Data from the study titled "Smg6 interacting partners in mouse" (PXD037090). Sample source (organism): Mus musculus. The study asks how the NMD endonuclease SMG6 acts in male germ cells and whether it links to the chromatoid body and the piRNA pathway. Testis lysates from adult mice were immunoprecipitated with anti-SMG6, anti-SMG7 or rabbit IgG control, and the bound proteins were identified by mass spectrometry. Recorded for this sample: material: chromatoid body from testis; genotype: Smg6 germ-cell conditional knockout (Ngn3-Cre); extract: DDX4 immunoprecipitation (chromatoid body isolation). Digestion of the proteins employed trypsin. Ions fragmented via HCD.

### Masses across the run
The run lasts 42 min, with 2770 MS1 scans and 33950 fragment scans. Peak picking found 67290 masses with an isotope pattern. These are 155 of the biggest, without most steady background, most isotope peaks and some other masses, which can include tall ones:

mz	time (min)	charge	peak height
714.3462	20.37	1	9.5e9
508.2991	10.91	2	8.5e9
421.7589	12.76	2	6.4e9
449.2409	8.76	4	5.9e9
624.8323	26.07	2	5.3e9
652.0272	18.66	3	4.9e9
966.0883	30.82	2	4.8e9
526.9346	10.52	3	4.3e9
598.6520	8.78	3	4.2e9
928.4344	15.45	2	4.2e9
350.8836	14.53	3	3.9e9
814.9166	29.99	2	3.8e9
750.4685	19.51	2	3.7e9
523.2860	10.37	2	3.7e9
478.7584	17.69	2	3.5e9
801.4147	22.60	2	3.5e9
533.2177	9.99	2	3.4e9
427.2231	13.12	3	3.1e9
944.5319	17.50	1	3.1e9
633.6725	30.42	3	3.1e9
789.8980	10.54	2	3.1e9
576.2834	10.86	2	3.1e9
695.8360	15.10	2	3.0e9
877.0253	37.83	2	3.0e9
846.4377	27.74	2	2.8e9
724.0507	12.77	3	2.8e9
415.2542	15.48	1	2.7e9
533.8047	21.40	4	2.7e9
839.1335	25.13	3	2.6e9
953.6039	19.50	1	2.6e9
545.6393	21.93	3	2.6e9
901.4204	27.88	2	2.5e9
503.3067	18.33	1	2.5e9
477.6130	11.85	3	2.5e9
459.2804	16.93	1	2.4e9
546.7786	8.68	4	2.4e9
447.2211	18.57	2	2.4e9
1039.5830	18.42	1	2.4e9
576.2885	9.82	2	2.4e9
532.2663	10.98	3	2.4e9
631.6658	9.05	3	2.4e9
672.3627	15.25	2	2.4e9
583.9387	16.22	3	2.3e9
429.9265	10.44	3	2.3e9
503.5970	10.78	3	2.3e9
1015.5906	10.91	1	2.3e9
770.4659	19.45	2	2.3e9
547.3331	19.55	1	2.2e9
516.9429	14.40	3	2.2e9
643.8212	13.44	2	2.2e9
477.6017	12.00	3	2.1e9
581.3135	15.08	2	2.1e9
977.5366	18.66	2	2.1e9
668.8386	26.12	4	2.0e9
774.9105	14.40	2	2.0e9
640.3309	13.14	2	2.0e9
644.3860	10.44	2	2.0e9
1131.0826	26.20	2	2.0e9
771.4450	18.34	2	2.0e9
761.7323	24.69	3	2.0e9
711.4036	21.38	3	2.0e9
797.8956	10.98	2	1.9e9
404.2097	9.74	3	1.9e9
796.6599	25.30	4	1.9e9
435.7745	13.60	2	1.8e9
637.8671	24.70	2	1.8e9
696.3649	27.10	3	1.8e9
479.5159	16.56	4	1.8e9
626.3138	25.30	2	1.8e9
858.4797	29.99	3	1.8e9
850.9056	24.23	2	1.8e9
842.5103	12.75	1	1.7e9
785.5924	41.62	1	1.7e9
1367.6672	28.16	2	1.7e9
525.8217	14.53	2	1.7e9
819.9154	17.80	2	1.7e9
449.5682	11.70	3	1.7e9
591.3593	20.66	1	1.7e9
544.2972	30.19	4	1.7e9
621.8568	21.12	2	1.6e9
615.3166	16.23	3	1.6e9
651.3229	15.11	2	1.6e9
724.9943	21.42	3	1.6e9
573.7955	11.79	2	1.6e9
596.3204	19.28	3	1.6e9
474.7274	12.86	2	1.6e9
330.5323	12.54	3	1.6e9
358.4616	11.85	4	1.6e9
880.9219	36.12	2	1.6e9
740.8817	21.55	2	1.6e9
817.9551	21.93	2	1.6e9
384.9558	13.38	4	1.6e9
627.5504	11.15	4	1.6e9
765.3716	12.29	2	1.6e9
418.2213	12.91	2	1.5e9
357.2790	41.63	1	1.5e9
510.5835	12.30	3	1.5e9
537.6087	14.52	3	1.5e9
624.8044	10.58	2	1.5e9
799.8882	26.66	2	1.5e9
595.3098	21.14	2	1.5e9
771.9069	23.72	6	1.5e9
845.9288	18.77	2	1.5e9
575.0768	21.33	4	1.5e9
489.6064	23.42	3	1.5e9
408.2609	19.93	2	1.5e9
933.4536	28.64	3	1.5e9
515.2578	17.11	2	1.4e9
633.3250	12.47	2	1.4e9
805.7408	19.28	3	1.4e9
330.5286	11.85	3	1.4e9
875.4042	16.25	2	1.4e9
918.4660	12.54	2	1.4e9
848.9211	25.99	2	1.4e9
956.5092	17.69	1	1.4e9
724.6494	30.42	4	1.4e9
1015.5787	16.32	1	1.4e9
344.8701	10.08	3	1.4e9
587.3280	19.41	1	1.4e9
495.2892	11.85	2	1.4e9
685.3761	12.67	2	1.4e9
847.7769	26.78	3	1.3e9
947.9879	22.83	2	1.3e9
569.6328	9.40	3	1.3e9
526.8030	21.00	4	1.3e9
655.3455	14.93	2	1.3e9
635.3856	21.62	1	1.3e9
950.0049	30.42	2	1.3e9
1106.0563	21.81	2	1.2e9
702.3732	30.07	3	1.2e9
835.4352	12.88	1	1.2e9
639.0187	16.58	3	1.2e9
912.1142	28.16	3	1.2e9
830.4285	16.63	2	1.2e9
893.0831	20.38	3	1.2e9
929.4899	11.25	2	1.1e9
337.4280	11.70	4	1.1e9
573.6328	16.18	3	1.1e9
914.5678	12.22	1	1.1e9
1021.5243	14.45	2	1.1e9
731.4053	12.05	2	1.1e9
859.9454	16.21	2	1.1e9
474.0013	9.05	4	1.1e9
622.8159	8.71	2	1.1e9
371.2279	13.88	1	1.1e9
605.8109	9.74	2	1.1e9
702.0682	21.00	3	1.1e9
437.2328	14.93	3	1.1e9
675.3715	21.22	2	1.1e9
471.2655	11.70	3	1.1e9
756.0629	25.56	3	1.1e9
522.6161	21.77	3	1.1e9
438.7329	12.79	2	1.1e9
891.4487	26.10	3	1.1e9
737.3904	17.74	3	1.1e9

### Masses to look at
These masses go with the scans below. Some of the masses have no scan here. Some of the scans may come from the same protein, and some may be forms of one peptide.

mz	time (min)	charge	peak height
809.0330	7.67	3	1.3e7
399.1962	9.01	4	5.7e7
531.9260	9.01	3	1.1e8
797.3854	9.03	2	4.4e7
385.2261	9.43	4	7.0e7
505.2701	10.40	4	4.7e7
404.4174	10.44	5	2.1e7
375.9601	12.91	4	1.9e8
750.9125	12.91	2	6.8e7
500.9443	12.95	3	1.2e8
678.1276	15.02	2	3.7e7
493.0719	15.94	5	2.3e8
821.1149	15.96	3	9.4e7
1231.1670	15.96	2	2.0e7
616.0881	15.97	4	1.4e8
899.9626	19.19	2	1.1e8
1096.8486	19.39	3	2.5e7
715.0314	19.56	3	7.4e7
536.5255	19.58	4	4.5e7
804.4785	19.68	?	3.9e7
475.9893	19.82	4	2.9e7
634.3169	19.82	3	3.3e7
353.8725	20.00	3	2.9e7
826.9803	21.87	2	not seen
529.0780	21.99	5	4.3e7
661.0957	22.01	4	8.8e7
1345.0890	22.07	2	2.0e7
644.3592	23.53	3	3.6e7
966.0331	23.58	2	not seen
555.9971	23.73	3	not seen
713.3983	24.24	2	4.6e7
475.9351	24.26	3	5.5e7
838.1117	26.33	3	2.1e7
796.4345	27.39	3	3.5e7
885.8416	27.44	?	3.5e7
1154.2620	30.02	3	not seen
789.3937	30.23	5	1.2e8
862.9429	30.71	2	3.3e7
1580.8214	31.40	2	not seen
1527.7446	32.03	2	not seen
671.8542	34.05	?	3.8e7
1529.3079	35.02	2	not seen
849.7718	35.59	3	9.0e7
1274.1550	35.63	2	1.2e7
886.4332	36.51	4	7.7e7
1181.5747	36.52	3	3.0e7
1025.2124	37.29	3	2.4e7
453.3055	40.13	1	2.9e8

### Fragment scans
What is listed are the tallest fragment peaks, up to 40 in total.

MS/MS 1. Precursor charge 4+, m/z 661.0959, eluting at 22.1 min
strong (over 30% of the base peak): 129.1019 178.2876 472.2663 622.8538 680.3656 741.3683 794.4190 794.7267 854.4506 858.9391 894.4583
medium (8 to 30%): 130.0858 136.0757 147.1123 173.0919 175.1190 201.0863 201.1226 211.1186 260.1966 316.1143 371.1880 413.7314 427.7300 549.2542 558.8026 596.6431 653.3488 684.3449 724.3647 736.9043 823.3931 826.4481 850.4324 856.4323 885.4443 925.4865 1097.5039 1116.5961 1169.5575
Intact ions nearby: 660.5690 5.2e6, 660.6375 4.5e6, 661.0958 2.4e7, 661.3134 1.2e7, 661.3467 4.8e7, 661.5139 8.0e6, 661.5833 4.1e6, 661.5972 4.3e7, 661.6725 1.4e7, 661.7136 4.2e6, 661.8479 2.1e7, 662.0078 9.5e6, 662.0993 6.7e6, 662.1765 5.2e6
ID: ARPFPDGLAEDIDKGEVSARQELK
Confidence: 99%
From: Elongation factor 2 (Eef2, P58252)
Annotated peaks:
- b7, 741.37
- y16^2+, 894.46
- y15^2+, 858.94
- b8, 854.45
- y1-H2O, 129.10
- y12^2+, 680.37
- b22^3+, 794.73
- y14^2+, 794.42
- b4, 472.27
- y11^2+, 622.85
- y2, 260.20
- b6, 684.34
- b9, 925.49
- b8^2+, 427.73
- y16^3+, 596.64
- y13^2+, 736.90
- y10^2+, 558.80
- y1, 147.11
- b2-NH3, 211.12
- y18^3+, 653.35
- internal AE, 201.09
- b7^2+, 371.19
- internal AED, 316.11
- y10, 1116.60
- b11, 1169.56
- y15-NH3^2+, 850.43
- internal AE-CO, 173.09
- y16-H2O^2+, 885.44
- y1-NH3, 130.09

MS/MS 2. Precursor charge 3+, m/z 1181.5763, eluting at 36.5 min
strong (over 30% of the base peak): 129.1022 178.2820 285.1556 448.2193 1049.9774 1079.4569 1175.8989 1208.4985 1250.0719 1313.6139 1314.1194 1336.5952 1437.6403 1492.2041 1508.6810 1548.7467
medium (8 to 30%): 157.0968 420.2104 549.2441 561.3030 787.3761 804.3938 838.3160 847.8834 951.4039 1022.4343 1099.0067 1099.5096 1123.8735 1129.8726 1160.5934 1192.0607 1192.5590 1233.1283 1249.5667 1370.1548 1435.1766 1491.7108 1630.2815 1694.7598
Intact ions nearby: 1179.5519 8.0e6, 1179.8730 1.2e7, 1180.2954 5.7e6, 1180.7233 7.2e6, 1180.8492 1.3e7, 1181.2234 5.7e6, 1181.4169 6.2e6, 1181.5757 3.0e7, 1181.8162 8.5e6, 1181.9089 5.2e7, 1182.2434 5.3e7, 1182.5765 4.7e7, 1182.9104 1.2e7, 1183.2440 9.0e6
ID: GVQYLNEIKDSVVAGFQWATKEGALC(+57.02)EENMR
Confidence: 99%
From: Elongation factor 2 (Eef2, P58252)
Annotated peaks:
- b3, 285.16
- y9, 1079.46
- y10, 1208.50
- y23^2+ M+1, 1314.12
- y26^2+ M+1, 1492.20
- y12, 1437.64
- b4, 448.22
- parent-NH3^3+, 1175.90
- y13, 1508.68
- y23^2+, 1313.61
- y22^2+ M+1, 1250.07
- a2, 129.10
- y11, 1336.60
- y21^2+ M+1, 1192.56
- y6, 838.32
- y19^2+ M+1, 1099.51
- b7, 804.39
- y24^2+, 1370.15
- y14^2+, 847.88
- y7, 951.40
- y26^2+, 1491.71
- y14, 1694.76
- b5, 561.30
- y4, 549.24
- y8, 1022.43
- b2, 157.10
- y22^2+, 1249.57
- y21^2+, 1192.06
- y19^2+, 1099.01
- b10, 1160.59

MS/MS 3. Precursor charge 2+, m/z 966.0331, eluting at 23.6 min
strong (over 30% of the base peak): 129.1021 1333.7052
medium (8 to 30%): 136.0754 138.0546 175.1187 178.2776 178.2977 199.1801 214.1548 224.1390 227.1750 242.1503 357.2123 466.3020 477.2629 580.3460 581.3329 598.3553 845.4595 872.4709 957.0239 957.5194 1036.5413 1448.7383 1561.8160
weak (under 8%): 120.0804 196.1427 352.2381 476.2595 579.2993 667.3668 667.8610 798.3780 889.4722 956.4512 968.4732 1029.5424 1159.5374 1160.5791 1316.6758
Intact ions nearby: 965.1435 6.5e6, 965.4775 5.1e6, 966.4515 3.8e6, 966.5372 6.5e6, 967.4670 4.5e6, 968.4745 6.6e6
ID: QLKLDPSIFESLQKER
Confidence: 90%
From: RuvB-like 1 (Ruvbl1, P60122)
Annotated peaks:
- y11, 1333.71
- parent-NH3^2+, 957.52
- b5-NH3, 581.33
- y12, 1448.74
- y13, 1561.82
- b5-H2O, 580.35
- parent-H2O^2+, 957.02
- a2, 214.15
- y8, 1036.54
- b5, 598.36
- y1, 175.12
- b2, 242.15
- y14^2+, 845.46
- internal KLD, 357.21
- b2-H2O, 224.14
- b4-NH3, 466.30
- y11-NH3, 1316.68
- y7, 889.47
- b3-H2O, 352.24
- immonium F, 120.08

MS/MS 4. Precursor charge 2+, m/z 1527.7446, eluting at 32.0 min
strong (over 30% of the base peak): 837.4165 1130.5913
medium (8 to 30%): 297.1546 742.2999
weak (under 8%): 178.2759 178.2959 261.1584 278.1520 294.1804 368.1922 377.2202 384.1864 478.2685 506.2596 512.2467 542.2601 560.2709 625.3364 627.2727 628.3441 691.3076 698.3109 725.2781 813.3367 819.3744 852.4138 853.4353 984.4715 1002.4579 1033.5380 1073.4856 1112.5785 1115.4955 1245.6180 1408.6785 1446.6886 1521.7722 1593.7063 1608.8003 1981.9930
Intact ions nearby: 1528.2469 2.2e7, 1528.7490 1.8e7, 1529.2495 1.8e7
ID: LFAPAQSQDDPYLSIYDPPVPDFTVMK
Confidence: 99%
From: Mannose-6-phosphate isomerase (Mpi, Q924M7)
Annotated peaks:
- y10, 1130.59
- y7, 837.42
- internal PAQ, 297.15
- y5, 625.34
- internal PAQSQD, 627.27
- b10, 1073.49
- y12, 1408.68
- y11, 1245.62
- y14, 1608.80
- y9, 1033.54
- y10-H2O, 1112.58
- internal PAQSQ, 512.25
- y4, 478.27
- b6, 628.34
- y17, 1981.99
- internal PDFTV, 560.27
- internal PPVPD, 506.26
- y2, 278.15
- b2, 261.16
- internal APAQ, 368.19
- b13, 1446.69
- internal PDFTVM, 691.31
- internal PAQS, 384.19
- internal PPV, 294.18
- y3, 377.22
- y13, 1521.77

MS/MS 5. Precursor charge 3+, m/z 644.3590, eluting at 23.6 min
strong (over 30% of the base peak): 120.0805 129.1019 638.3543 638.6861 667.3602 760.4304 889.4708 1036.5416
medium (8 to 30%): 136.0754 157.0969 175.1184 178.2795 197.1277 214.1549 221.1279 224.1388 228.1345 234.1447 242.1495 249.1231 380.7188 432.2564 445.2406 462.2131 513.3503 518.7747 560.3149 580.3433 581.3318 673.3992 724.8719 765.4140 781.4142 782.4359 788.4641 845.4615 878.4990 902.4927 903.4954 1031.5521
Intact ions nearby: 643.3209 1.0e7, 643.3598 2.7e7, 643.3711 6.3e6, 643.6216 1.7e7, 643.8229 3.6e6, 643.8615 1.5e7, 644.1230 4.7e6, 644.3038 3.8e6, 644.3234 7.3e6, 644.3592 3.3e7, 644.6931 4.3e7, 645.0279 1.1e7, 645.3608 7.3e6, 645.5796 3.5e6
The same neutral mass as scan 3, at another charge and at about the same time. Shared peaks include scan 3's b2, y1, y7, y8 and y14^2+.
ID: QLKLDPSIFESLQKER
Confidence: 99%
From: RuvB-like 1 (Ruvbl1, P60122)
Annotated peaks:
- parent-NH3^3+, 638.69
- parent-H2O^3+, 638.35
- y11^2+, 667.36
- y6, 760.43
- y8, 1036.54
- y7, 889.47
- immonium F, 120.08
- y4, 560.31
- y14^2+, 845.46
- y1, 175.12
- y8^2+, 518.77
- b2, 242.15
- a2, 214.15
- b7-NH3, 765.41
- y13^2+, 781.41
- y6^2+, 380.72
- b5-NH3, 581.33
- b8-NH3, 878.50
- y12^2+, 724.87
- b5-H2O, 580.34
- y5, 673.40
- b2-H2O, 224.14
- y3, 432.26
- b7, 782.44
- y7^2+, 445.24

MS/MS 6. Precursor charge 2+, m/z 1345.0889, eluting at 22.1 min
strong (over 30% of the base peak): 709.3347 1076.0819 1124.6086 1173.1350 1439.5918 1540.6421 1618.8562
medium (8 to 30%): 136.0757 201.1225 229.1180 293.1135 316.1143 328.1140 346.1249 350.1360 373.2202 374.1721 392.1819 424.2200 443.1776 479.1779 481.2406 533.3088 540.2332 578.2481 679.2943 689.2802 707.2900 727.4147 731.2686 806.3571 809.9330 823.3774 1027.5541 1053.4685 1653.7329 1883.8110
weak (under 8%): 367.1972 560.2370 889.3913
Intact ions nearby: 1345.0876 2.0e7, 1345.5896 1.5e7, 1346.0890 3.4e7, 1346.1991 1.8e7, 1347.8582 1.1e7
ID: EVYEGEVTELTPC(+57.02)ETENPMGGYGK
Confidence: 99%
From: RuvB-like 1 (Ruvbl1, P60122)
Annotated peaks:
- y13, 1439.59
- y7, 709.33
- y14, 1540.64
- y8, 823.38
- b6, 707.29
- internal YE, 293.11
- internal YEGE, 479.18
- y5, 481.24
- immonium Y, 136.08
- b7, 806.36
- b2, 229.12
- b6-H2O, 689.28
- internal YEG, 350.14
- internal PC(+57.02)ETEN, 731.27
- y10, 1053.47
- b5, 578.25
- y17, 1883.81
- a2, 201.12
- y4, 424.22
- b3-H2O, 374.17
- a6, 679.29
- b3, 392.18
- y15, 1653.73
- internal EGE, 316.11
- b5-H2O, 560.24
- b8-H2O, 889.39
- y3, 367.20

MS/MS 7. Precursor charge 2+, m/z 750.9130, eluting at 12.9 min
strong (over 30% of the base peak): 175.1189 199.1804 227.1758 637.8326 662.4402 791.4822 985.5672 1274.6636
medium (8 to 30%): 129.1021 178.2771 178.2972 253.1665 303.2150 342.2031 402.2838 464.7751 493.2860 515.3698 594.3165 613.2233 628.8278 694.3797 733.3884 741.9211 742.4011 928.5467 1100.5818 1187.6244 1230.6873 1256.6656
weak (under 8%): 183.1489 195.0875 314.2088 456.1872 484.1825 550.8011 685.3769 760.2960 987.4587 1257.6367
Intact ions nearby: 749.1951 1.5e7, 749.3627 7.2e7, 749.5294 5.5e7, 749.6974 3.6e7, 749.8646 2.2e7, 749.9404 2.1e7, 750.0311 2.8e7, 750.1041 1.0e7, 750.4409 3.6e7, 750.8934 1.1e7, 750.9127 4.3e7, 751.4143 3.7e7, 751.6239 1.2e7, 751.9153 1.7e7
ID: LISSDGHEFIVKR
Confidence: 99%
From: Elongin-C (Eloc, P83940)
Annotated peaks:
- a2, 199.18
- y11, 1274.66
- y11^2+, 637.83
- y1, 175.12
- y8, 985.57
- b2, 227.18
- y6, 791.48
- y5, 662.44
- parent-H2O^2+, 741.92
- y8^2+, 493.29
- y10, 1187.62
- parent-NH3^2+, 742.40
- y9, 1100.58
- y12^2+, 694.38
- y10^2+, 594.32
- y7, 928.55
- y11-H2O^2+, 628.83
- y7^2+, 464.78
- y2, 303.22
- y3, 402.28
- y4, 515.37
- y11-H2O, 1256.67
- y9^2+, 550.80
- y12-H2O^2+, 685.38
- internal GH, 195.09
- y11-NH3, 1257.64
- b3, 314.21

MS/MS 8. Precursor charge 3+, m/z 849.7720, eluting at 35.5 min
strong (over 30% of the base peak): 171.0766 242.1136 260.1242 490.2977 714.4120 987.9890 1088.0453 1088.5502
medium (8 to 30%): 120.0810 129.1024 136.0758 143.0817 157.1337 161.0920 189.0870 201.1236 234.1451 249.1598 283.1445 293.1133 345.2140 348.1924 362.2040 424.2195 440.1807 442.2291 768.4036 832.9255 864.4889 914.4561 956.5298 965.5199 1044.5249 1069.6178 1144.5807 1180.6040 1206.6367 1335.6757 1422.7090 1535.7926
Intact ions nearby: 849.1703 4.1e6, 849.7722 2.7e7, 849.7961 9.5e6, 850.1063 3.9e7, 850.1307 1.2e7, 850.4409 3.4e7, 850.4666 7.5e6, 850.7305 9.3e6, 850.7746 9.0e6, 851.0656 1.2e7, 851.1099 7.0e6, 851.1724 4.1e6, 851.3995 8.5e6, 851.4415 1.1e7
ID: STAISLFYELSENDLNFIKQSK
Confidence: 99%
From: Elongation factor 2 (Eef2, P58252)
Annotated peaks:
- b3-H2O, 242.11
- y18^2+ M+1, 1088.55
- b2-H2O, 171.08
- y18^2+, 1088.05
- y16^2+, 987.99
- b3, 260.12
- y4, 490.30
- y15^2+, 914.46
- y12, 1422.71
- immonium Y, 136.08
- y3, 362.20
- y13, 1535.79
- a2, 161.09
- b2, 189.09
- y14^2+, 832.93
- immonium F, 120.08
- y17^2+, 1044.52
- y10, 1206.64
- internal YE, 293.11
- internal SLF, 348.19
- internal IS, 201.12
- internal FYE, 440.18
- internal LFY, 424.22
- y1-H2O, 129.10
- b5-H2O, 442.23
- y11, 1335.68
- y13^2+, 768.40
- y19^2+, 1144.58
- y2, 234.15
- y7, 864.49

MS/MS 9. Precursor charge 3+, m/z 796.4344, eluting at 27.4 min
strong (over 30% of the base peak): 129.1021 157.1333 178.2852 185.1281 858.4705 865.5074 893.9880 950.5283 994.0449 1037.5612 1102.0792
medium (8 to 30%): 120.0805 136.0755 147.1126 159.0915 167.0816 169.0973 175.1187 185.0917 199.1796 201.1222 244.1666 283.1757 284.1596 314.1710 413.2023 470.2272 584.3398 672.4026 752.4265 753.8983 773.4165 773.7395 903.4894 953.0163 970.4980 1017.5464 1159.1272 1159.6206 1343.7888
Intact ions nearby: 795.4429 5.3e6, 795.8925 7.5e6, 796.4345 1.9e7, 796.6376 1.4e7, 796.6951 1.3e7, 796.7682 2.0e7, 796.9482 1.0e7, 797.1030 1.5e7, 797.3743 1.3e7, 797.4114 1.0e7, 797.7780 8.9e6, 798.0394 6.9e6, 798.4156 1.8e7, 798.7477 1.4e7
ID: ALESSIAPIVIFASNRGNC(+57.02)VIR
Confidence: 90%
From: RuvB-like 1 (Ruvbl1, P60122)
Annotated peaks:
- y15^2+, 858.47
- y16^2+, 893.99
- y19^2+, 1037.56
- a2, 157.13
- b2, 185.13
- y17^2+, 950.53
- y20^2+, 1102.08
- y18^2+, 994.04
- immonium F, 120.08
- y1, 175.12
- internal AP, 169.10
- b3, 314.17
- internal SI, 201.12
- b5-H2O, 470.23

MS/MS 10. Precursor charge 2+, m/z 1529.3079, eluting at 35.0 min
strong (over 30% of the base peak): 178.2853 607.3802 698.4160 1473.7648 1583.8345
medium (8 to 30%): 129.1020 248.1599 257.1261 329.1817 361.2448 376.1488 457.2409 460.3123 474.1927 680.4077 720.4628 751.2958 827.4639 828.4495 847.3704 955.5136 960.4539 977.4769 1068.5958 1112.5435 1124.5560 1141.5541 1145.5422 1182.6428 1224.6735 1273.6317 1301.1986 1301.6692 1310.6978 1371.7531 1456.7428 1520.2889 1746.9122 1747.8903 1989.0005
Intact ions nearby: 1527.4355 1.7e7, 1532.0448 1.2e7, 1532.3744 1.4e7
ID: TVQQKLEQLNQYPDFNNYLIFVLTK selected as M+1
Confidence: 99%
From: Transportin-1 (Tnpo1, Q8BFY9)
Annotated peaks:
- y13, 1583.83
- y5, 607.38
- b12, 1473.76
- b6, 698.42
- b7, 827.46
- y3, 361.24
- parent-NH3^2+, 1520.29
- y1-H2O, 129.10
- y6, 720.46
- b11, 1310.70
- y4, 460.31
- b9, 1068.60
- b8, 955.51
- y11, 1371.75
- b4, 457.24
- y14, 1746.91
- b12-NH3, 1456.74
- b6-H2O, 680.41
- y2, 248.16
- internal QQ, 257.13
- y16, 1989.00
- b18^2+, 1112.54
- b10, 1182.64
- internal YPD, 376.15
- b3, 329.18

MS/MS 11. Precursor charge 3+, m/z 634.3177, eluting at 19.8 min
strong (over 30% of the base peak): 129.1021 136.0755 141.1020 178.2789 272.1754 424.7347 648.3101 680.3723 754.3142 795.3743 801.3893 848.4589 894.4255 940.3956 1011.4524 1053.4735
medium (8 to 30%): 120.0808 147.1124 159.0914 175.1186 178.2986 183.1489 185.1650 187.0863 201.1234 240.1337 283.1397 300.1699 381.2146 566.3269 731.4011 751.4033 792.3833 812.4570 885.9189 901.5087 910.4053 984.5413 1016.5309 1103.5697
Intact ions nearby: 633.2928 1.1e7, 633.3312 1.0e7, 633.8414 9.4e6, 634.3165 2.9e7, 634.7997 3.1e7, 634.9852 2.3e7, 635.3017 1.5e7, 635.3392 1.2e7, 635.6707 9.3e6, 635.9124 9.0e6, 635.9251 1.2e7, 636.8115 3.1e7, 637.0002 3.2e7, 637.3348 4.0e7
ID: LWGDRYFDPANGKFSK
Confidence: 99%
From: Elongation factor 2 (Eef2, P58252)
Annotated peaks:
- y14^2+, 801.39
- b8, 1053.47
- y1-H2O, 129.10
- y8, 848.46
- immonium Y, 136.08
- y15^2+, 894.43
- y8^2+, 424.73
- a2, 272.18
- y6, 680.37
- immonium F, 120.08
- immonium W, 159.09
- b2, 300.17
- y5, 566.33
- y3, 381.21
- y1, 147.11
- y7, 751.40
- y14-H2O^2+, 792.38
- internal PAN, 283.14
- y15-NH3^2+, 885.92

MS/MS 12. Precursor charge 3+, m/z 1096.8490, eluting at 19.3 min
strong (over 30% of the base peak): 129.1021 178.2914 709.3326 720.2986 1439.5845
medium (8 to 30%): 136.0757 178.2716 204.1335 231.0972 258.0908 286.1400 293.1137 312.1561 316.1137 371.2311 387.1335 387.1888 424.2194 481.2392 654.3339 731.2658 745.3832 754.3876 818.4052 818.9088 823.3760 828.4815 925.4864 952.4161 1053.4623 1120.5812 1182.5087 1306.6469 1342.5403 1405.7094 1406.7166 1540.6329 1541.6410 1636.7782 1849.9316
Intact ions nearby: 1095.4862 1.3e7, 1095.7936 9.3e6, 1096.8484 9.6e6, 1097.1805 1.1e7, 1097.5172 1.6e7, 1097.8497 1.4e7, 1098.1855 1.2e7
Relative to scan 6, the neutral mass is about 599.36 Da heavier. Shared peaks include scan 6's y4, y5, y7, y8, y10, y13 and y14. Moved by the same mass: that scan's b2 to 828.48 (b7 here), b6 to 1306.65 (b11 here), b7 to 1405.71 (b12 here).
ID: IKETKEVYEGEVTELTPC(+57.02)ETENPMGGYGK
Confidence: 99%
From: RuvB-like 1 (Ruvbl1, P60122)
Annotated peaks:
- y13, 1439.58
- y7, 709.33
- y1-H2O, 129.10
- y13^2+, 720.30
- y8, 823.38
- internal PC(+57.02), 258.09
- y5, 481.24
- y14 M+1, 1541.64
- internal ET, 231.10
- internal PC(+57.02)ETEN, 731.27
- y14, 1540.63
- y10, 1053.46
- y12, 1342.54
- b7, 828.48
- y4, 424.22
- internal YE, 293.11
- y11, 1182.51
- y2, 204.13
- b14^2+ M+1, 818.91
- b11, 1306.65
- immonium Y, 136.08
- b13-NH3^2+, 745.38
- b9, 1120.58
- b14^2+, 818.41
- b12 M+1, 1406.72
- y9, 952.42
- b3, 371.23
- internal GEV, 286.14
- b12, 1405.71
- internal GEVT, 387.19
- internal PC(+57.02)E, 387.13
- b16, 1849.93
- internal EGE, 316.11

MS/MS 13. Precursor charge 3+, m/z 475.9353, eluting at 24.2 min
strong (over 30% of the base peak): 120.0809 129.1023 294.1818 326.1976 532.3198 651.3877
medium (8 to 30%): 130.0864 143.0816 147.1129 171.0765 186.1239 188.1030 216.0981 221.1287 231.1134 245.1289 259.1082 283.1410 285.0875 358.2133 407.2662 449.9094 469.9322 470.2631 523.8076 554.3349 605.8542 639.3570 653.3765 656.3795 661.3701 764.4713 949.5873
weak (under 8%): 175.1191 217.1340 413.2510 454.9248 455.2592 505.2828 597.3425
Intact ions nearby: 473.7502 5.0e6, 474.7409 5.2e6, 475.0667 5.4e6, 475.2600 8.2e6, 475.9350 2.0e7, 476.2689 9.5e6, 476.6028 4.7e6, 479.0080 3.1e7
ID: NTFNGKLPFLFK
Confidence: 99%
From: Mannose-6-phosphate isomerase (Mpi, Q924M7)
Annotated peaks:
- y5, 651.39
- y5^2+, 326.20
- y9^2+, 532.32
- immonium F, 120.08
- y1-H2O, 129.10
- y2, 294.18
- y10^2+, 605.85
- y6, 764.47
- a2, 188.10
- y1, 147.11
- y3, 407.27
- y4, 554.33
- internal LPF, 358.21
- y11^2+, 656.38
- b2, 216.10
- internal PF, 245.13
- parent-NH3^3+, 470.26
- y8, 949.59
- y1-NH3, 130.09
- internal GK, 186.12
- parent-H2O^3+, 469.93
- y9-NH3^2+, 523.81
- internal PFLF, 505.28
- internal PF-CO, 217.13
- internal NGKL, 413.25
- y10-NH3^2+, 597.34

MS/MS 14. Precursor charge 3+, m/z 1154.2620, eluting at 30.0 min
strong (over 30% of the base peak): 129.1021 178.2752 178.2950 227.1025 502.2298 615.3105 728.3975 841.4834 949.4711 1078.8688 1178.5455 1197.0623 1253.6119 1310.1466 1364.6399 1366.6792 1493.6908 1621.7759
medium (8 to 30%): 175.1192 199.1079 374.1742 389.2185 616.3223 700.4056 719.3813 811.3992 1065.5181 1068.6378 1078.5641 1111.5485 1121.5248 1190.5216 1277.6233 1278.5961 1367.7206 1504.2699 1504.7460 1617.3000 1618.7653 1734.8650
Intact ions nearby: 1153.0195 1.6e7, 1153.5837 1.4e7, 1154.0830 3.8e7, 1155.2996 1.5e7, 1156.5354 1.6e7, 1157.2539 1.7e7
ID: KVPEFQLLIGDDATAQLKESVGGDTEAMASALR
Confidence: 99%
From: Mannose-6-phosphate isomerase (Mpi, Q924M7)
Annotated peaks:
- y12, 1178.55
- y24^2+, 1197.06
- y15, 1493.69
- internal PEFQLL, 728.40
- y14, 1364.64
- internal PEFQL, 615.31
- internal PEFQ, 502.23
- y16, 1621.78
- y9, 949.47
- y26^2+, 1310.15
- internal PE, 227.10
- y27^2+, 1366.68
- y25^2+, 1253.61
- y13, 1277.62
- y31^2+, 1617.30
- b9, 1068.64
- y1, 175.12
- y11, 1121.52
- y29^2+, 1504.27
- internal FQL, 389.22
- y17, 1734.87
- internal PE-CO, 199.11
- y7, 719.38
- y16^2+, 811.40

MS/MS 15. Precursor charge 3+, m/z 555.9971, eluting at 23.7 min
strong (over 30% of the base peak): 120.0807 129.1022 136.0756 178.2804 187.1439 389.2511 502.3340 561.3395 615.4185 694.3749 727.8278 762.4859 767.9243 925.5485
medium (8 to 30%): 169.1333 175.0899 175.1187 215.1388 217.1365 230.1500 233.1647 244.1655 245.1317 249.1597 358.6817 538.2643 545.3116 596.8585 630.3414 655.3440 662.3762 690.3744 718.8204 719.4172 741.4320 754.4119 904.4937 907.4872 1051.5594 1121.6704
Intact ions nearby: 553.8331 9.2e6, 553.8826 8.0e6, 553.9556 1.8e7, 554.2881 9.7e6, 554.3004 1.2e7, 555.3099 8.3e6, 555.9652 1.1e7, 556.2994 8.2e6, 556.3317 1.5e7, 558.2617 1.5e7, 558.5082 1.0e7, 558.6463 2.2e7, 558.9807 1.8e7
ID: TKIMAPVYFILGGKK
Confidence: 99%
From: Acid ceramidase (Asah1, Q9WV54)
Annotated peaks:
- y1-H2O, 129.10
- immonium Y, 136.08
- immonium F, 120.08
- y10^2+, 561.34
- y5, 502.33
- y7, 762.49
- y6, 615.42
- y8, 925.55
- y4, 389.25
- b7, 741.43
- y11^2+, 596.86
- y10, 1121.67
- b2, 230.15
- b8, 904.49
- internal IM-CO, 217.14
- internal IM, 245.13
- b5, 545.31
- y12^2+, 662.38
- b9, 1051.56

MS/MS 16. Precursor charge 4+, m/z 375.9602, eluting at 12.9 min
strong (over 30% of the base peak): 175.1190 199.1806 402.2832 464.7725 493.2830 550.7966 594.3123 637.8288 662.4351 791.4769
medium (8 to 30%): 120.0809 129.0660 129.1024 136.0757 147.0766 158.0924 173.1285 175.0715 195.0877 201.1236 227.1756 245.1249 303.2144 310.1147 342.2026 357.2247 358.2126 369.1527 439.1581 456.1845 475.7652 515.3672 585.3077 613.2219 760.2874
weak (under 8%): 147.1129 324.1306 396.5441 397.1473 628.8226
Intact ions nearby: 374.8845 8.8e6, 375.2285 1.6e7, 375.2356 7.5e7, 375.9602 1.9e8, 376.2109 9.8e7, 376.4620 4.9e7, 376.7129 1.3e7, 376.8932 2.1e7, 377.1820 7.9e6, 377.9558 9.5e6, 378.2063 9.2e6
Same neutral mass as scan 7, at another charge and at about the same time. Shared peaks include that scan's y4, y5, y6, y7^2+, y8^2+, y9^2+, y10^2+ and y11^2+.
ID: LISSDGHEFIVKR
Confidence: 99%
From: Elongin-C (Eloc, P83940)
Annotated peaks:
- y1, 175.12
- a2, 199.18
- y11^2+, 637.83
- y10^2+, 594.31
- y6, 791.48
- y9^2+, 550.80
- y5, 662.44
- y8^2+, 493.28
- y3, 402.28
- y7^2+, 464.77
- internal SS-CO, 147.08
- y4, 515.37
- y2, 303.21
- internal IS, 201.12
- internal SS, 175.07
- internal GH, 195.09
- internal DGH, 310.11
- immonium F, 120.08
- internal IS-CO, 173.13
- y10-H2O^2+, 585.31
- b2, 227.18
- y1-NH3, 158.09
- internal DGHE, 439.16
- y10^3+, 396.54
- y11-H2O^2+, 628.82
- internal SDGH, 397.15
- internal GHE, 324.13

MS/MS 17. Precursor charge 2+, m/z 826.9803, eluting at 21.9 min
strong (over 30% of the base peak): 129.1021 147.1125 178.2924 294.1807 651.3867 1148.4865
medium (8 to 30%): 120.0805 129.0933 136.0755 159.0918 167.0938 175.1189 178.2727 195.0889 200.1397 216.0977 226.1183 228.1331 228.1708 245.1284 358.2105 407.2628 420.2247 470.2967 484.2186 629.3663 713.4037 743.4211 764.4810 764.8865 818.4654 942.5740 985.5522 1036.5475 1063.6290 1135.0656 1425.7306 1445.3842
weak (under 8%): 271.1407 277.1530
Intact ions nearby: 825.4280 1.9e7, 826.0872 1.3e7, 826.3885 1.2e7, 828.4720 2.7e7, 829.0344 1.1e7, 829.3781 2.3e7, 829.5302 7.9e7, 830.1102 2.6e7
Compared with scan 13, this peptide measures about 227.16 Da heavier. Recurring here: that scan's y1, y2, y3 and y5.
ID: VKNTFNGKLPFLFK
Confidence: 99%
From: Mannose-6-phosphate isomerase (Mpi, Q924M7)
Annotated peaks:
- y1-H2O, 129.10
- y5, 651.39
- y2, 294.18
- y1, 147.11
- y12^2+, 713.40
- immonium F, 120.08
- parent-NH3^2+, 818.47
- y9, 1063.63
- internal LPF, 358.21
- b2, 228.17
- y3, 407.26
- b9-NH3, 985.55
- y2-NH3, 277.15

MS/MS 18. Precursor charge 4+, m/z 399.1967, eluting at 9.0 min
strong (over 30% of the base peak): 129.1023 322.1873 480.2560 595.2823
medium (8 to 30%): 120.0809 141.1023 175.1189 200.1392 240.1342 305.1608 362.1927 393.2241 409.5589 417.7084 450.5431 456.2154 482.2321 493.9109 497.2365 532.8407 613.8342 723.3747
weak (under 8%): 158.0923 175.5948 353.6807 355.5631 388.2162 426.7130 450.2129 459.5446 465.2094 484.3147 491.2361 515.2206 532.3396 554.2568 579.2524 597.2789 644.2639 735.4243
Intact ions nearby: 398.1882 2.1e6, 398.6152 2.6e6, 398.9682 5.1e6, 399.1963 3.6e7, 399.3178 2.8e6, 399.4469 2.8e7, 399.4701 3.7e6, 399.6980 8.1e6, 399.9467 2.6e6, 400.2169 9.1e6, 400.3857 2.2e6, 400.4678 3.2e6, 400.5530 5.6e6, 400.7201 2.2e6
ID: NIRDNEEKDSAFR
Confidence: 99%
From: Transportin-1 (Tnpo1, Q8BFY9) (or a close relative)
Annotated peaks:
- y2, 322.19
- y5, 595.28
- y4, 480.26
- y1, 175.12
- y11^3+, 456.22
- y3, 393.22
- y7-H2O^2+, 417.71
- b4-NH3, 482.23
- a2, 200.14
- y6^2+, 362.19
- immonium F, 120.08
- y12^3+, 493.91
- y2-NH3, 305.16
- y6, 723.37
- internal RDNE, 515.22
- y7^2+, 426.71
- y1-NH3, 158.09
- y6-NH3^2+, 353.68
- y8^2+, 491.24

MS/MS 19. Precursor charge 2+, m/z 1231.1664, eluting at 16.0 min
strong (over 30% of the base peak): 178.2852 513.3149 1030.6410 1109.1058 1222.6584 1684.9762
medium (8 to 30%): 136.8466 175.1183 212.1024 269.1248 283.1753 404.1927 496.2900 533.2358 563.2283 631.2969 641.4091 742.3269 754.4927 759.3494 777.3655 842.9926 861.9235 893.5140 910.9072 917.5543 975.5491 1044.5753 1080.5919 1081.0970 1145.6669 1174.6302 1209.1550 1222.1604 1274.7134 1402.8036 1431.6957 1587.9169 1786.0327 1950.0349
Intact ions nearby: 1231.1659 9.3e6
ID: IMGPNYTPGKKEDLYLKPIQR
Confidence: 99%
From: Elongation factor 2 (Eef2, P58252)
Annotated peaks:
- y14, 1684.98
- y4, 513.31
- parent-NH3^2+, 1222.66
- y8, 1030.64
- y19^2+, 1109.11
- y18^2+ M+1, 1081.10
- y11, 1402.80
- y14^2+, 842.99
- y5, 641.41
- y20^2+, 1174.63
- y10, 1274.71
- y15, 1786.03
- parent-H2O^2+, 1222.16
- b13, 1431.70
- y9, 1145.67
- y1, 175.12
- b7-H2O, 759.35
- y18^2+, 1080.59
- y7, 917.55
- internal PN, 212.10
- y6, 754.49
- b7, 777.37
- internal GPN, 269.12
- y15^2+, 893.51
- y4-NH3, 496.29
- y13, 1587.92
- internal PGK, 283.18

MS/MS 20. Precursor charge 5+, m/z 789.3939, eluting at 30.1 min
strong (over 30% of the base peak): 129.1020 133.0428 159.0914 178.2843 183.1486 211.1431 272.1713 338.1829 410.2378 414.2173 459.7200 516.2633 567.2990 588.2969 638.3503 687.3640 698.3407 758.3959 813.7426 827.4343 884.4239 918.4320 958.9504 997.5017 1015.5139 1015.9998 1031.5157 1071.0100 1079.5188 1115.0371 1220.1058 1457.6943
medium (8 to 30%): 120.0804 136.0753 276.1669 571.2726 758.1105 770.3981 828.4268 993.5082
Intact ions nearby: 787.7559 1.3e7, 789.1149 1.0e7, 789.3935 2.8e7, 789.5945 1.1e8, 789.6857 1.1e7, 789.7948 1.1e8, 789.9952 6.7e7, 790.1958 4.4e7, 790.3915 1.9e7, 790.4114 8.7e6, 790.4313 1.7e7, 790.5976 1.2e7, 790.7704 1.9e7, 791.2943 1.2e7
ID: VGSKSEVAC(+57.02)LLASSDPLAQISEDKPYAELWMGTHPR
Confidence: 90%
From: Mannose-6-phosphate isomerase (Mpi, Q924M7)
Annotated peaks:
- b9, 918.43
- y16^2+, 958.95
- b10, 1031.52
- b8, 758.40
- a2, 129.10
- y21^3+, 813.74
- y19^2+, 1115.04
- y21^2+, 1220.11
- y5, 567.30
- y6, 698.34
- b9^2+, 459.72
- y7, 884.42
- y12, 1457.69
- y18^2+, 1079.52
- y8, 997.50
- y2, 272.17
- b10^2+, 516.26
- immonium C(cam), 133.04
- y18-NH3^2+, 1071.01
- internal PL, 211.14
- immonium W, 159.09
- internal PL-CO, 183.15
- b7, 687.36
- b6, 588.30
- internal PLAQ, 410.24
- immonium Y, 136.08
- b6-NH3, 571.27

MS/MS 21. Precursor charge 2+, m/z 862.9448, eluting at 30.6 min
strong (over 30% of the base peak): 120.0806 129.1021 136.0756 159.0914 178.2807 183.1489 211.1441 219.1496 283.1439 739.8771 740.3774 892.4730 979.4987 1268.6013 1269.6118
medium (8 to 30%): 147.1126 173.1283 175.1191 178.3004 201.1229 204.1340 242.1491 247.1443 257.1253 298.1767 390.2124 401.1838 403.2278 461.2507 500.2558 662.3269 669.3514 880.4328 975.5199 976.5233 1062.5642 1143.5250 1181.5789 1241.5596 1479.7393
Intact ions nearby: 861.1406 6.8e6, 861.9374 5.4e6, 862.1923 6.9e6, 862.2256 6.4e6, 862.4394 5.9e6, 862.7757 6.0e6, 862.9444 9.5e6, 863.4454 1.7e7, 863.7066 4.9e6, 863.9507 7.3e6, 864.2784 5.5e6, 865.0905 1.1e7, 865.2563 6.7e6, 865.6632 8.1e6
ID: VFPLSCVVQQYAWGK
Confidence: 99%
From: Mannose-6-phosphate isomerase (Mpi, Q924M7)
Annotated peaks:
- y1-H2O, 129.10
- immonium F, 120.08
- immonium Y, 136.08
- y11 M+1, 1269.61
- y11, 1268.60
- y13^2+ M+1, 740.38
- immonium W, 159.09
- a2, 219.15
- y8, 979.50
- y13^2+, 739.88
- y1, 147.11
- y3, 390.21
- y2, 204.13
- y7, 880.43
- y10, 1181.58
- y4, 461.25
- b2, 247.14
- internal PLS, 298.18
- internal PLSCV, 500.26
- internal PLSC, 401.18

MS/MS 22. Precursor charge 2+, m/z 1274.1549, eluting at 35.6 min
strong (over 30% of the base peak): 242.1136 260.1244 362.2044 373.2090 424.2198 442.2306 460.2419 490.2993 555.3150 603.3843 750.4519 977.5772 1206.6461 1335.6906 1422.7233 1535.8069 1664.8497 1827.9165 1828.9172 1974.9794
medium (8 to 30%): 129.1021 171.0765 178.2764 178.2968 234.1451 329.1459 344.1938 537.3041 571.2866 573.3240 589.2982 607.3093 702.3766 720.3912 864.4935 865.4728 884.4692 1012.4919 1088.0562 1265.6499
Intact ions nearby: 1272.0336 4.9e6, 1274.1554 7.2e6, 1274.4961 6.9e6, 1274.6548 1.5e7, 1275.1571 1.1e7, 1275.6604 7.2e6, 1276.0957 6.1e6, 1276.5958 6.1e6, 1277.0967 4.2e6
The same neutral mass as scan 8, in a different charge state and at about the same time. Recurring here: scan 8's y3, y4, y7, y10, y11, y12, y13 and y18^2+.
ID: STAISLFYELSENDLNFIKQSK
Confidence: 99%
From: Elongation factor 2 (Eef2, P58252)
Annotated peaks:
- y4, 490.30
- b3-H2O, 242.11
- y12, 1422.72
- b5-H2O, 442.23
- internal LFY, 424.22
- y13, 1535.81
- y15 M+1, 1828.92
- b3, 260.12
- y15, 1827.92
- y10, 1206.65
- y14, 1664.85
- y8, 977.58
- y5, 603.38
- b5, 460.24
- b6-H2O, 555.32
- y3, 362.20
- b4, 373.21
- y16, 1974.98
- y6, 750.45
- y11, 1335.69
- y7, 864.49
- parent-NH3^2+, 1265.65
- b6, 573.32
- y1-H2O, 129.10
- b2-H2O, 171.08
- y3-H2O, 344.19
- b7-H2O, 702.38
- y2, 234.15
- b9, 1012.49
- y18^2+, 1088.06
- b7, 720.39

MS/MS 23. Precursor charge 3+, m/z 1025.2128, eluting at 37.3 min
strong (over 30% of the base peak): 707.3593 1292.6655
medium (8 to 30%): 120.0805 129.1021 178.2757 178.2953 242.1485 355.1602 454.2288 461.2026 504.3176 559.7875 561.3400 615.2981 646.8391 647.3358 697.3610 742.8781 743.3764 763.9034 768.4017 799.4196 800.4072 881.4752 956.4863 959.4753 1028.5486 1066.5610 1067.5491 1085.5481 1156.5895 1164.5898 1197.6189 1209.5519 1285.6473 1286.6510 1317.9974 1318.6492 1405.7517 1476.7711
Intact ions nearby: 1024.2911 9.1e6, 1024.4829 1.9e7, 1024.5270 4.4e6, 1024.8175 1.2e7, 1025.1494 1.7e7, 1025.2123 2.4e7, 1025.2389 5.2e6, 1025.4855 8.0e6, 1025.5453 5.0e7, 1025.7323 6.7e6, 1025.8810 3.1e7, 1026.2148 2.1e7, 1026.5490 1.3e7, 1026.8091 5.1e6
ID: LAPSRQDIFQEQLAAIPEFMNLGPLFK
Confidence: 99%
From: Coatomer subunit gamma-2 (Copg2, Q9QXK3)
Annotated peaks:
- y11, 1292.67
- b12^2+, 707.36
- b13^2+, 763.90
- y5, 561.34
- y1-H2O, 129.10
- immonium F, 120.08
- b14^2+, 799.42
- y9, 1066.56
- b11 M+1, 1286.65
- b9, 1028.55
- y13, 1476.77
- b8, 881.48
- y12, 1405.75
- b10, 1156.59
- internal PSRQDI, 697.36
- b7, 768.40
- y4, 504.32
- b11, 1285.65
- y11^2+ M+1, 647.34
- internal QL, 242.15
- y11^2+, 646.84

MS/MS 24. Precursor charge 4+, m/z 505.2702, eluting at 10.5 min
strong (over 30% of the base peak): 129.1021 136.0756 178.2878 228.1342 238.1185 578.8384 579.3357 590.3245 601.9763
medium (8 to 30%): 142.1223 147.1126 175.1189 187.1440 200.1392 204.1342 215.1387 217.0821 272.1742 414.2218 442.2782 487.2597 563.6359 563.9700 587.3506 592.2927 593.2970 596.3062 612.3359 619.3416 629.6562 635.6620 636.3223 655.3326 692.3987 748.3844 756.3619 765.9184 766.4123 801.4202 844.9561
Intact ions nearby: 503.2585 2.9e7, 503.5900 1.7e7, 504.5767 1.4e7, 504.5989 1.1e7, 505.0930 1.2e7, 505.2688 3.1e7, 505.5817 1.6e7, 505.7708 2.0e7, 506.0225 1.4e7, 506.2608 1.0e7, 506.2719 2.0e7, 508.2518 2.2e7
ID: ITDSAGHILYAKEDATKGK
Confidence: 99%
From: Transmembrane emp24 domain-containing protein 10 (Tmed10, Q9D1D4)
Annotated peaks:
- y1-H2O, 129.10
- immonium Y, 136.08
- y17^3+, 601.98
- a2, 187.14
- y7, 748.38
- y18^3+, 635.66
- y1, 147.11
- b2, 215.14
- y16^2+, 844.96
- y16^3+ M+1, 563.97
- y6, 619.34
- y14^2+, 765.92
- y2, 204.13
- y11^2+, 612.34
- y16^3+, 563.64

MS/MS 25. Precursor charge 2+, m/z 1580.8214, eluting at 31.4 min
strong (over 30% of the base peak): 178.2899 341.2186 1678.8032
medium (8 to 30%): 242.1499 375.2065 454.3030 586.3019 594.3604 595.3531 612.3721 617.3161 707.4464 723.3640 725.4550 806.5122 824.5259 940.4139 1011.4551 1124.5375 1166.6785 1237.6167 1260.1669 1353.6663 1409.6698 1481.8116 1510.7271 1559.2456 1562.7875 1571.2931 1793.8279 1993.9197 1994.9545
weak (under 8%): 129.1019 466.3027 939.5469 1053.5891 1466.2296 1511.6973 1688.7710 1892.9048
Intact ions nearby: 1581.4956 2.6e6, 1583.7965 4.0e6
ID: VIQLGTLVDNLTVDPATGDILAGC(+57.02)HPNPMK selected as M+1
Confidence: 99%
From: Serum paraoxonase/lactonase 3 (Pon3, Q62087)
Annotated peaks:
- y16, 1678.80
- b3, 341.22
- b7-H2O, 707.45
- y17, 1793.83
- y5, 586.30
- b11, 1166.68
- y8, 940.41
- parent-H2O^2+, 1571.29
- b6, 612.37
- b8, 824.53
- b7, 725.46
- y11, 1237.62
- b6-H2O, 594.36
- y9, 1011.46
- b8-H2O, 806.51
- y3, 375.21
- internal IQ, 242.15
- y10, 1124.54
- y13, 1409.67
- y6, 723.36
- y14, 1510.73
- b14, 1481.81
- y26^2+, 1353.67
- b4, 454.30
- b10, 1053.59
- y18, 1892.90
- b9, 939.55
- y1-H2O, 129.10

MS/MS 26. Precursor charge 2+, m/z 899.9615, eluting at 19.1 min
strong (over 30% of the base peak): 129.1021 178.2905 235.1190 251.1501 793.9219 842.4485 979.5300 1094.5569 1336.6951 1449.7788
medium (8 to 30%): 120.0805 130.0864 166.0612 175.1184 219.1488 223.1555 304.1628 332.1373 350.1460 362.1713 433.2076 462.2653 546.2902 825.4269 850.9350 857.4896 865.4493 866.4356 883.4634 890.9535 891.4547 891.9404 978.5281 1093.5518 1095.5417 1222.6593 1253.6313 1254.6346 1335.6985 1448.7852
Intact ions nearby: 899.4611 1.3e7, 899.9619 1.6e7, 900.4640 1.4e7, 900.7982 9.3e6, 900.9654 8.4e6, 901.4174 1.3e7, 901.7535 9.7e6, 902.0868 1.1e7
ID: DPHLNKDLAFTLEER selected as M+1
Confidence: 90%
From: NADP-dependent malic enzyme (Me1, P06801)
Annotated peaks:
- y11 M+1, 1336.70
- y12 M+1, 1449.78
- y9 M+1, 1094.56
- y8 M+1, 979.53
- y1, 175.12
- immonium F, 120.08
- y8, 978.53
- parent-NH3^2+ M+1, 891.45
- y3, 433.21
- b3, 350.15
- y11, 1335.70
- y2, 304.16
- b3-H2O, 332.14
- y9, 1093.55
- parent-NH3^2+, 890.95
- y12, 1448.79
- y4, 546.29
- y7, 865.45

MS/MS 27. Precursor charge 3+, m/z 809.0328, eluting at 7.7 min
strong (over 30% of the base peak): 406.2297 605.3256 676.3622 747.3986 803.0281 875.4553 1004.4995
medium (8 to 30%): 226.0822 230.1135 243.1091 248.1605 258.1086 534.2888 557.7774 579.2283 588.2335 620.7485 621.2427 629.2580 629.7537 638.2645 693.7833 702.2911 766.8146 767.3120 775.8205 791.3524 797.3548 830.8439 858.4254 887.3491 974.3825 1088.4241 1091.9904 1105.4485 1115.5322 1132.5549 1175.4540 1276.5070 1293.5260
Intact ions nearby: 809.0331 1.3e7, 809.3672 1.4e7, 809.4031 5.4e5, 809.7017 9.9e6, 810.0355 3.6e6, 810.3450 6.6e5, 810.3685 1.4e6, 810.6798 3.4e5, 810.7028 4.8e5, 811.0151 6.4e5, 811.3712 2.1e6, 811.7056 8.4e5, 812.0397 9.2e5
ID: QNTSSRDDSNSTQEQAAAQGTTK
Confidence: 99%
From: HIRA-interacting protein 3 (Hirip3, Q8BLH7)
Annotated peaks:
- y8, 747.40
- y7, 676.36
- y10, 1004.50
- y6, 605.33
- y9, 875.46
- parent-H2O^3+, 803.03
- y4, 406.23
- b10-NH3, 1088.42
- y11, 1132.55
- y5, 534.29
- y9-NH3, 858.43
- b14-NH3^2+, 767.31
- b11-NH3^2+, 588.23
- y21^2+, 1091.99
- b12, 1293.53
- y11-NH3, 1115.53
- b12-NH3, 1276.51
- b14-H2O^2+, 766.81
- b10, 1105.45
- b13-H2O^2+, 702.29
- b12-H2O^2+, 638.26
- y2, 248.16
- internal QE, 258.11
- b2, 243.11
- b9-NH3, 974.38
- internal TQ, 230.11
- b11-NH3, 1175.45
- b8-NH3, 887.35
- b2-NH3, 226.08
- y11-H2O^2+, 557.78
- b14^2+, 775.82
- b15-H2O^2+, 830.84

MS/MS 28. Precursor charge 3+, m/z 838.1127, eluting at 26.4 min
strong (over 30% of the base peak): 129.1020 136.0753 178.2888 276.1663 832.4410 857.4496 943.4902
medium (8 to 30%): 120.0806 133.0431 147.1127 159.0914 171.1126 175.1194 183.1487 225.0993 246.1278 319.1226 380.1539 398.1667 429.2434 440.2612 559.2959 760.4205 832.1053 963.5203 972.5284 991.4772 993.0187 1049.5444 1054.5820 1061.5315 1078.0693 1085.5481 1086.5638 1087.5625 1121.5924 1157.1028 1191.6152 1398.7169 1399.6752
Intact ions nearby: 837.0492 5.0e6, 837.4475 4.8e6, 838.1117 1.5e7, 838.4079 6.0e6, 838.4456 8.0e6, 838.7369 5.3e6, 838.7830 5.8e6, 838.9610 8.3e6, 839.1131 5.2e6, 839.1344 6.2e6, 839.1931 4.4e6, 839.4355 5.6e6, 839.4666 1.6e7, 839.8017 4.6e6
ID: QAASGLVGQENAREAC(+57.02)GVIVELIK
Confidence: 90%
From: RuvB-like 1 (Ruvbl1, P60122)
Annotated peaks:
- y1-H2O, 129.10
- parent-NH3^3+, 832.44
- y17^2+, 943.49
- y1, 147.11
- y22^2+, 1157.10
- y18^2+, 993.02
- parent-H2O^3+, 832.11
- y20^2+, 1078.07
- b5-NH3, 398.17
- y21^2+, 1121.59
- b21-H2O^2+, 1061.53
- immonium C(cam), 133.04
- y19^2+, 1049.54

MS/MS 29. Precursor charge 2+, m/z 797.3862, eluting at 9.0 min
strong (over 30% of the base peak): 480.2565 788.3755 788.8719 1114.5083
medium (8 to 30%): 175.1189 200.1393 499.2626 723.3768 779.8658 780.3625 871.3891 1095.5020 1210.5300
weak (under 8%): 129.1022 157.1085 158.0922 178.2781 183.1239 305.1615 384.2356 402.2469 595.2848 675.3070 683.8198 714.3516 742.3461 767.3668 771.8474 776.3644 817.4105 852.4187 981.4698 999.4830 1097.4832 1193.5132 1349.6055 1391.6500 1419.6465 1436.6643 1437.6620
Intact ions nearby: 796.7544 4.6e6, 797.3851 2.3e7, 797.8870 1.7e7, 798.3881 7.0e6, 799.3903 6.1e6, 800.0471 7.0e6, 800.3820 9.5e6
Same neutral mass as scan 18, in a different charge state and at about the same time. The peaks in common include scan 18's y1, y4, y5 and y6.
ID: NIRDNEEKDSAFR
Confidence: 99%
From: Transportin-1 (Tnpo1, Q8BFY9) (or a close relative)
Annotated peaks:
- parent-NH3^2+, 788.87
- y4, 480.26
- b9, 1114.51
- parent-H2O^2+, 788.38
- y1, 175.12
- a2, 200.14
- b7, 871.39
- b4, 499.26
- y9, 1095.50
- y6, 723.38
- y10, 1210.53
- y5, 595.28
- b6, 742.35
- y7, 852.42
- b12, 1419.65
- b3, 384.24
- a12, 1391.65
- b9-NH3, 1097.48
- y11-NH3^2+, 675.31
- y11^2+, 683.82
- y2-NH3, 305.16
- b8, 999.48
- y10-NH3, 1193.51
- y1-H2O, 157.11
- y1-NH3, 158.09
- y8, 981.47
- y11-NH3, 1349.61
- a6, 714.35

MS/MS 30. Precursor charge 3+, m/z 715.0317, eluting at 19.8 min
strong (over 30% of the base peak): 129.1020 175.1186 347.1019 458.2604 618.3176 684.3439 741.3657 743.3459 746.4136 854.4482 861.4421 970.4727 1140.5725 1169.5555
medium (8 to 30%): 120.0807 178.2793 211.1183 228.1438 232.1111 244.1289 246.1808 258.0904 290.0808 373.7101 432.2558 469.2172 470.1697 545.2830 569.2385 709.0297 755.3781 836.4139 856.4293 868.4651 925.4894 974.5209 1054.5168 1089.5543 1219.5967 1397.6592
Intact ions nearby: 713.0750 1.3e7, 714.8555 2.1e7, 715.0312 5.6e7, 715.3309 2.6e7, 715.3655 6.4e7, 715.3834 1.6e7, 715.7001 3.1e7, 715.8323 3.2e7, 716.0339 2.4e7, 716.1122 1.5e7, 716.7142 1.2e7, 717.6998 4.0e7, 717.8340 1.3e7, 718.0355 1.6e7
Against scan 1, this peptide measures about 498.28 Da lighter. Recurring here: scan 1's b6, b7, b8, b9 and b11. Shifted by that mass, divided by the ion's charge: that scan's y10 to 618.32 (y6 here), y11^2+ to 373.71 (y7^2+ here), y14^2+ to 545.28 (y10^2+ here).
ID: ARPFPDGLAEDIDKGEVSAR
Confidence: 99%
From: Elongation factor 2 (Eef2, P58252)
Annotated peaks:
- y6, 618.32
- b11, 1169.56
- y8, 861.44
- y7, 746.41
- b7, 741.37
- b8, 854.45
- b6, 684.34
- y1, 175.12
- y7^2+, 373.71
- b13, 1397.66
- b9, 925.49
- b2-NH3, 211.12
- y10, 1089.55
- b2, 228.14
- y16^2+, 836.41
- b10, 1054.52
- y4, 432.26
- parent-H2O^3+, 709.03
- y9, 974.52
- y10^2+, 545.28
- internal DK, 244.13
- immonium F, 120.08

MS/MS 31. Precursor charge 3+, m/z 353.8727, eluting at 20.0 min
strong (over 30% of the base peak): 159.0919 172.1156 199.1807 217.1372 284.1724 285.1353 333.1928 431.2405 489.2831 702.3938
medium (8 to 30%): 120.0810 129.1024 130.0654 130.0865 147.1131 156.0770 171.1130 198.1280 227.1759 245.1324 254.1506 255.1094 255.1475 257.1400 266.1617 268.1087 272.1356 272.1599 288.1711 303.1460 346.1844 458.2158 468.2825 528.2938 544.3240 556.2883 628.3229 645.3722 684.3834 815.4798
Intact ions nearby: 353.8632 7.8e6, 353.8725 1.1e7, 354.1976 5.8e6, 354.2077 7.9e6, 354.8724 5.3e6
ID: MLIGTIFHK
Confidence: 99%
From: Serum paraoxonase/lactonase 3 (Pon3, Q62087)
Annotated peaks:
- a2, 217.14
- y6, 702.39
- internal LI-CO, 199.18
- y2, 284.17
- y3, 431.24
- internal FH, 285.14
- y2-H2O, 266.16
- y6-H2O, 684.38
- y1-H2O, 129.10
- y1, 147.11
- y4, 544.32
- b2, 245.13
- internal IGT-H2O, 254.15
- immonium F, 120.08
- internal IGT, 272.16
- y7, 815.48
- y5, 645.37
- internal IG, 171.11
- y1-NH3, 130.09
- internal LI, 227.18
- internal FH-CO, 257.14

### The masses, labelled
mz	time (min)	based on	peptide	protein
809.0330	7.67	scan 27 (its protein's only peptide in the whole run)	QNTSSRDDSNSTQEQAAAQGTTK	Hirip3 (rests on one peptide)
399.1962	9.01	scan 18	NIRDNEEKDSAFR	Tnpo1 (or a close relative)
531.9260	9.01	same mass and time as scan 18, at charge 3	NIRDNEEKDSAFR	Tnpo1 (or a close relative)
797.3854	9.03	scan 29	NIRDNEEKDSAFR	Tnpo1 (or a close relative)
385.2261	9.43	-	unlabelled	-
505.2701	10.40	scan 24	ITDSAGHILYAKEDATKGK	Tmed10
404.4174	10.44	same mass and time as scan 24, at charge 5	ITDSAGHILYAKEDATKGK	Tmed10
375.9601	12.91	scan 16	LISSDGHEFIVKR	Eloc
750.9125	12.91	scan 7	LISSDGHEFIVKR	Eloc
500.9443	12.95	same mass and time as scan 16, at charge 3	LISSDGHEFIVKR	Eloc
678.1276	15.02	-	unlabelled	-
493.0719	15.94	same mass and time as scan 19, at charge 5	IMGPNYTPGKKEDLYLKPIQR	Eef2
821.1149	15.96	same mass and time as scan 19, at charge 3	IMGPNYTPGKKEDLYLKPIQR	Eef2
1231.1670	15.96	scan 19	IMGPNYTPGKKEDLYLKPIQR	Eef2
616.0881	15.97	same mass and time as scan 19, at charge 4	IMGPNYTPGKKEDLYLKPIQR	Eef2
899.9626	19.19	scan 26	DPHLNKDLAFTLEER selected as M+1	Me1
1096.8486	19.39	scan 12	IKETKEVYEGEVTELTPC(+57.02)ETENPMGGYGK	Ruvbl1
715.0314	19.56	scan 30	ARPFPDGLAEDIDKGEVSAR	Eef2
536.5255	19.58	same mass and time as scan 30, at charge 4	ARPFPDGLAEDIDKGEVSAR	Eef2
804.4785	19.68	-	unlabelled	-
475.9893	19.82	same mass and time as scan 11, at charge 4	LWGDRYFDPANGKFSK	Eef2
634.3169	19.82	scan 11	LWGDRYFDPANGKFSK	Eef2
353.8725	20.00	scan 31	MLIGTIFHK	Pon3
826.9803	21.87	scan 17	VKNTFNGKLPFLFK	Mpi
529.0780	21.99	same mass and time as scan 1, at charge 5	ARPFPDGLAEDIDKGEVSARQELK	Eef2
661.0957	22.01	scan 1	ARPFPDGLAEDIDKGEVSARQELK	Eef2
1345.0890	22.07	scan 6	EVYEGEVTELTPC(+57.02)ETENPMGGYGK	Ruvbl1
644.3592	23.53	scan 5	QLKLDPSIFESLQKER	Ruvbl1
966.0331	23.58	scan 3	QLKLDPSIFESLQKER	Ruvbl1
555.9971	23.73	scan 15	TKIMAPVYFILGGKK	Asah1
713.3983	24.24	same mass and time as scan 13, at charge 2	NTFNGKLPFLFK	Mpi
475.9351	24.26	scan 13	NTFNGKLPFLFK	Mpi
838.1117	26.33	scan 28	QAASGLVGQENAREAC(+57.02)GVIVELIK	Ruvbl1
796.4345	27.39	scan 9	ALESSIAPIVIFASNRGNC(+57.02)VIR	Ruvbl1
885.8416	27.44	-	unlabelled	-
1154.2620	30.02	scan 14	KVPEFQLLIGDDATAQLKESVGGDTEAMASALR	Mpi
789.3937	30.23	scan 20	VGSKSEVAC(+57.02)LLASSDPLAQISEDKPYAELWMGTHPR	Mpi
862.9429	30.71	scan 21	VFPLSCVVQQYAWGK	Mpi
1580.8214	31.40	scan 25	VIQLGTLVDNLTVDPATGDILAGC(+57.02)HPNPMK selected as M+1	Pon3
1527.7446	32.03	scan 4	LFAPAQSQDDPYLSIYDPPVPDFTVMK	Mpi
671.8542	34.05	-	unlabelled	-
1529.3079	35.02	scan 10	TVQQKLEQLNQYPDFNNYLIFVLTK selected as M+1	Tnpo1
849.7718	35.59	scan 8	STAISLFYELSENDLNFIKQSK	Eef2
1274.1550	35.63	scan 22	STAISLFYELSENDLNFIKQSK	Eef2
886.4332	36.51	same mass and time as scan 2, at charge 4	GVQYLNEIKDSVVAGFQWATKEGALC(+57.02)EENMR	Eef2
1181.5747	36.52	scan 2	GVQYLNEIKDSVVAGFQWATKEGALC(+57.02)EENMR	Eef2
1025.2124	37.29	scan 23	LAPSRQDIFQEQLAAIPEFMNLGPLFK	Copg2
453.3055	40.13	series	likely a PEG-type polymer or detergent, one of a series with steps of C2H4O	-

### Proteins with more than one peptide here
- Scans 1, 2, 8, 11, 19, 22 and 30: 6 peptides of Elongation factor 2 (Eef2, P58252). These scans cover residues 72-93, 260-275, 429-449, 606-629 and 668-698 of its 858 residues.
- Scans 3, 5, 6, 9, 12 and 28: 5 peptides of RuvB-like 1 (Ruvbl1, P60122). These scans cover residues 34-57, 124-152, 169-184 and 318-339 of its 456 residues.
- Scans 4, 13, 14, 17, 20 and 21: 6 peptides of Mannose-6-phosphate isomerase (Mpi, Q924M7). These scans cover residues 6-56, 86-99, 163-195 and 323-349 of its 423 residues.
- Scans 10, 18 and 29: 2 peptides of Transportin-1 (Tnpo1, Q8BFY9). These scans cover residues 40-64 and 811-823 of its 898 residues. 1 of the peptides could also come from a close relative.
- Scans 25 and 31: 2 peptides of Serum paraoxonase/lactonase 3 (Pon3, Q62087). These scans cover residues 260-289 and 340-348 of its 354 residues.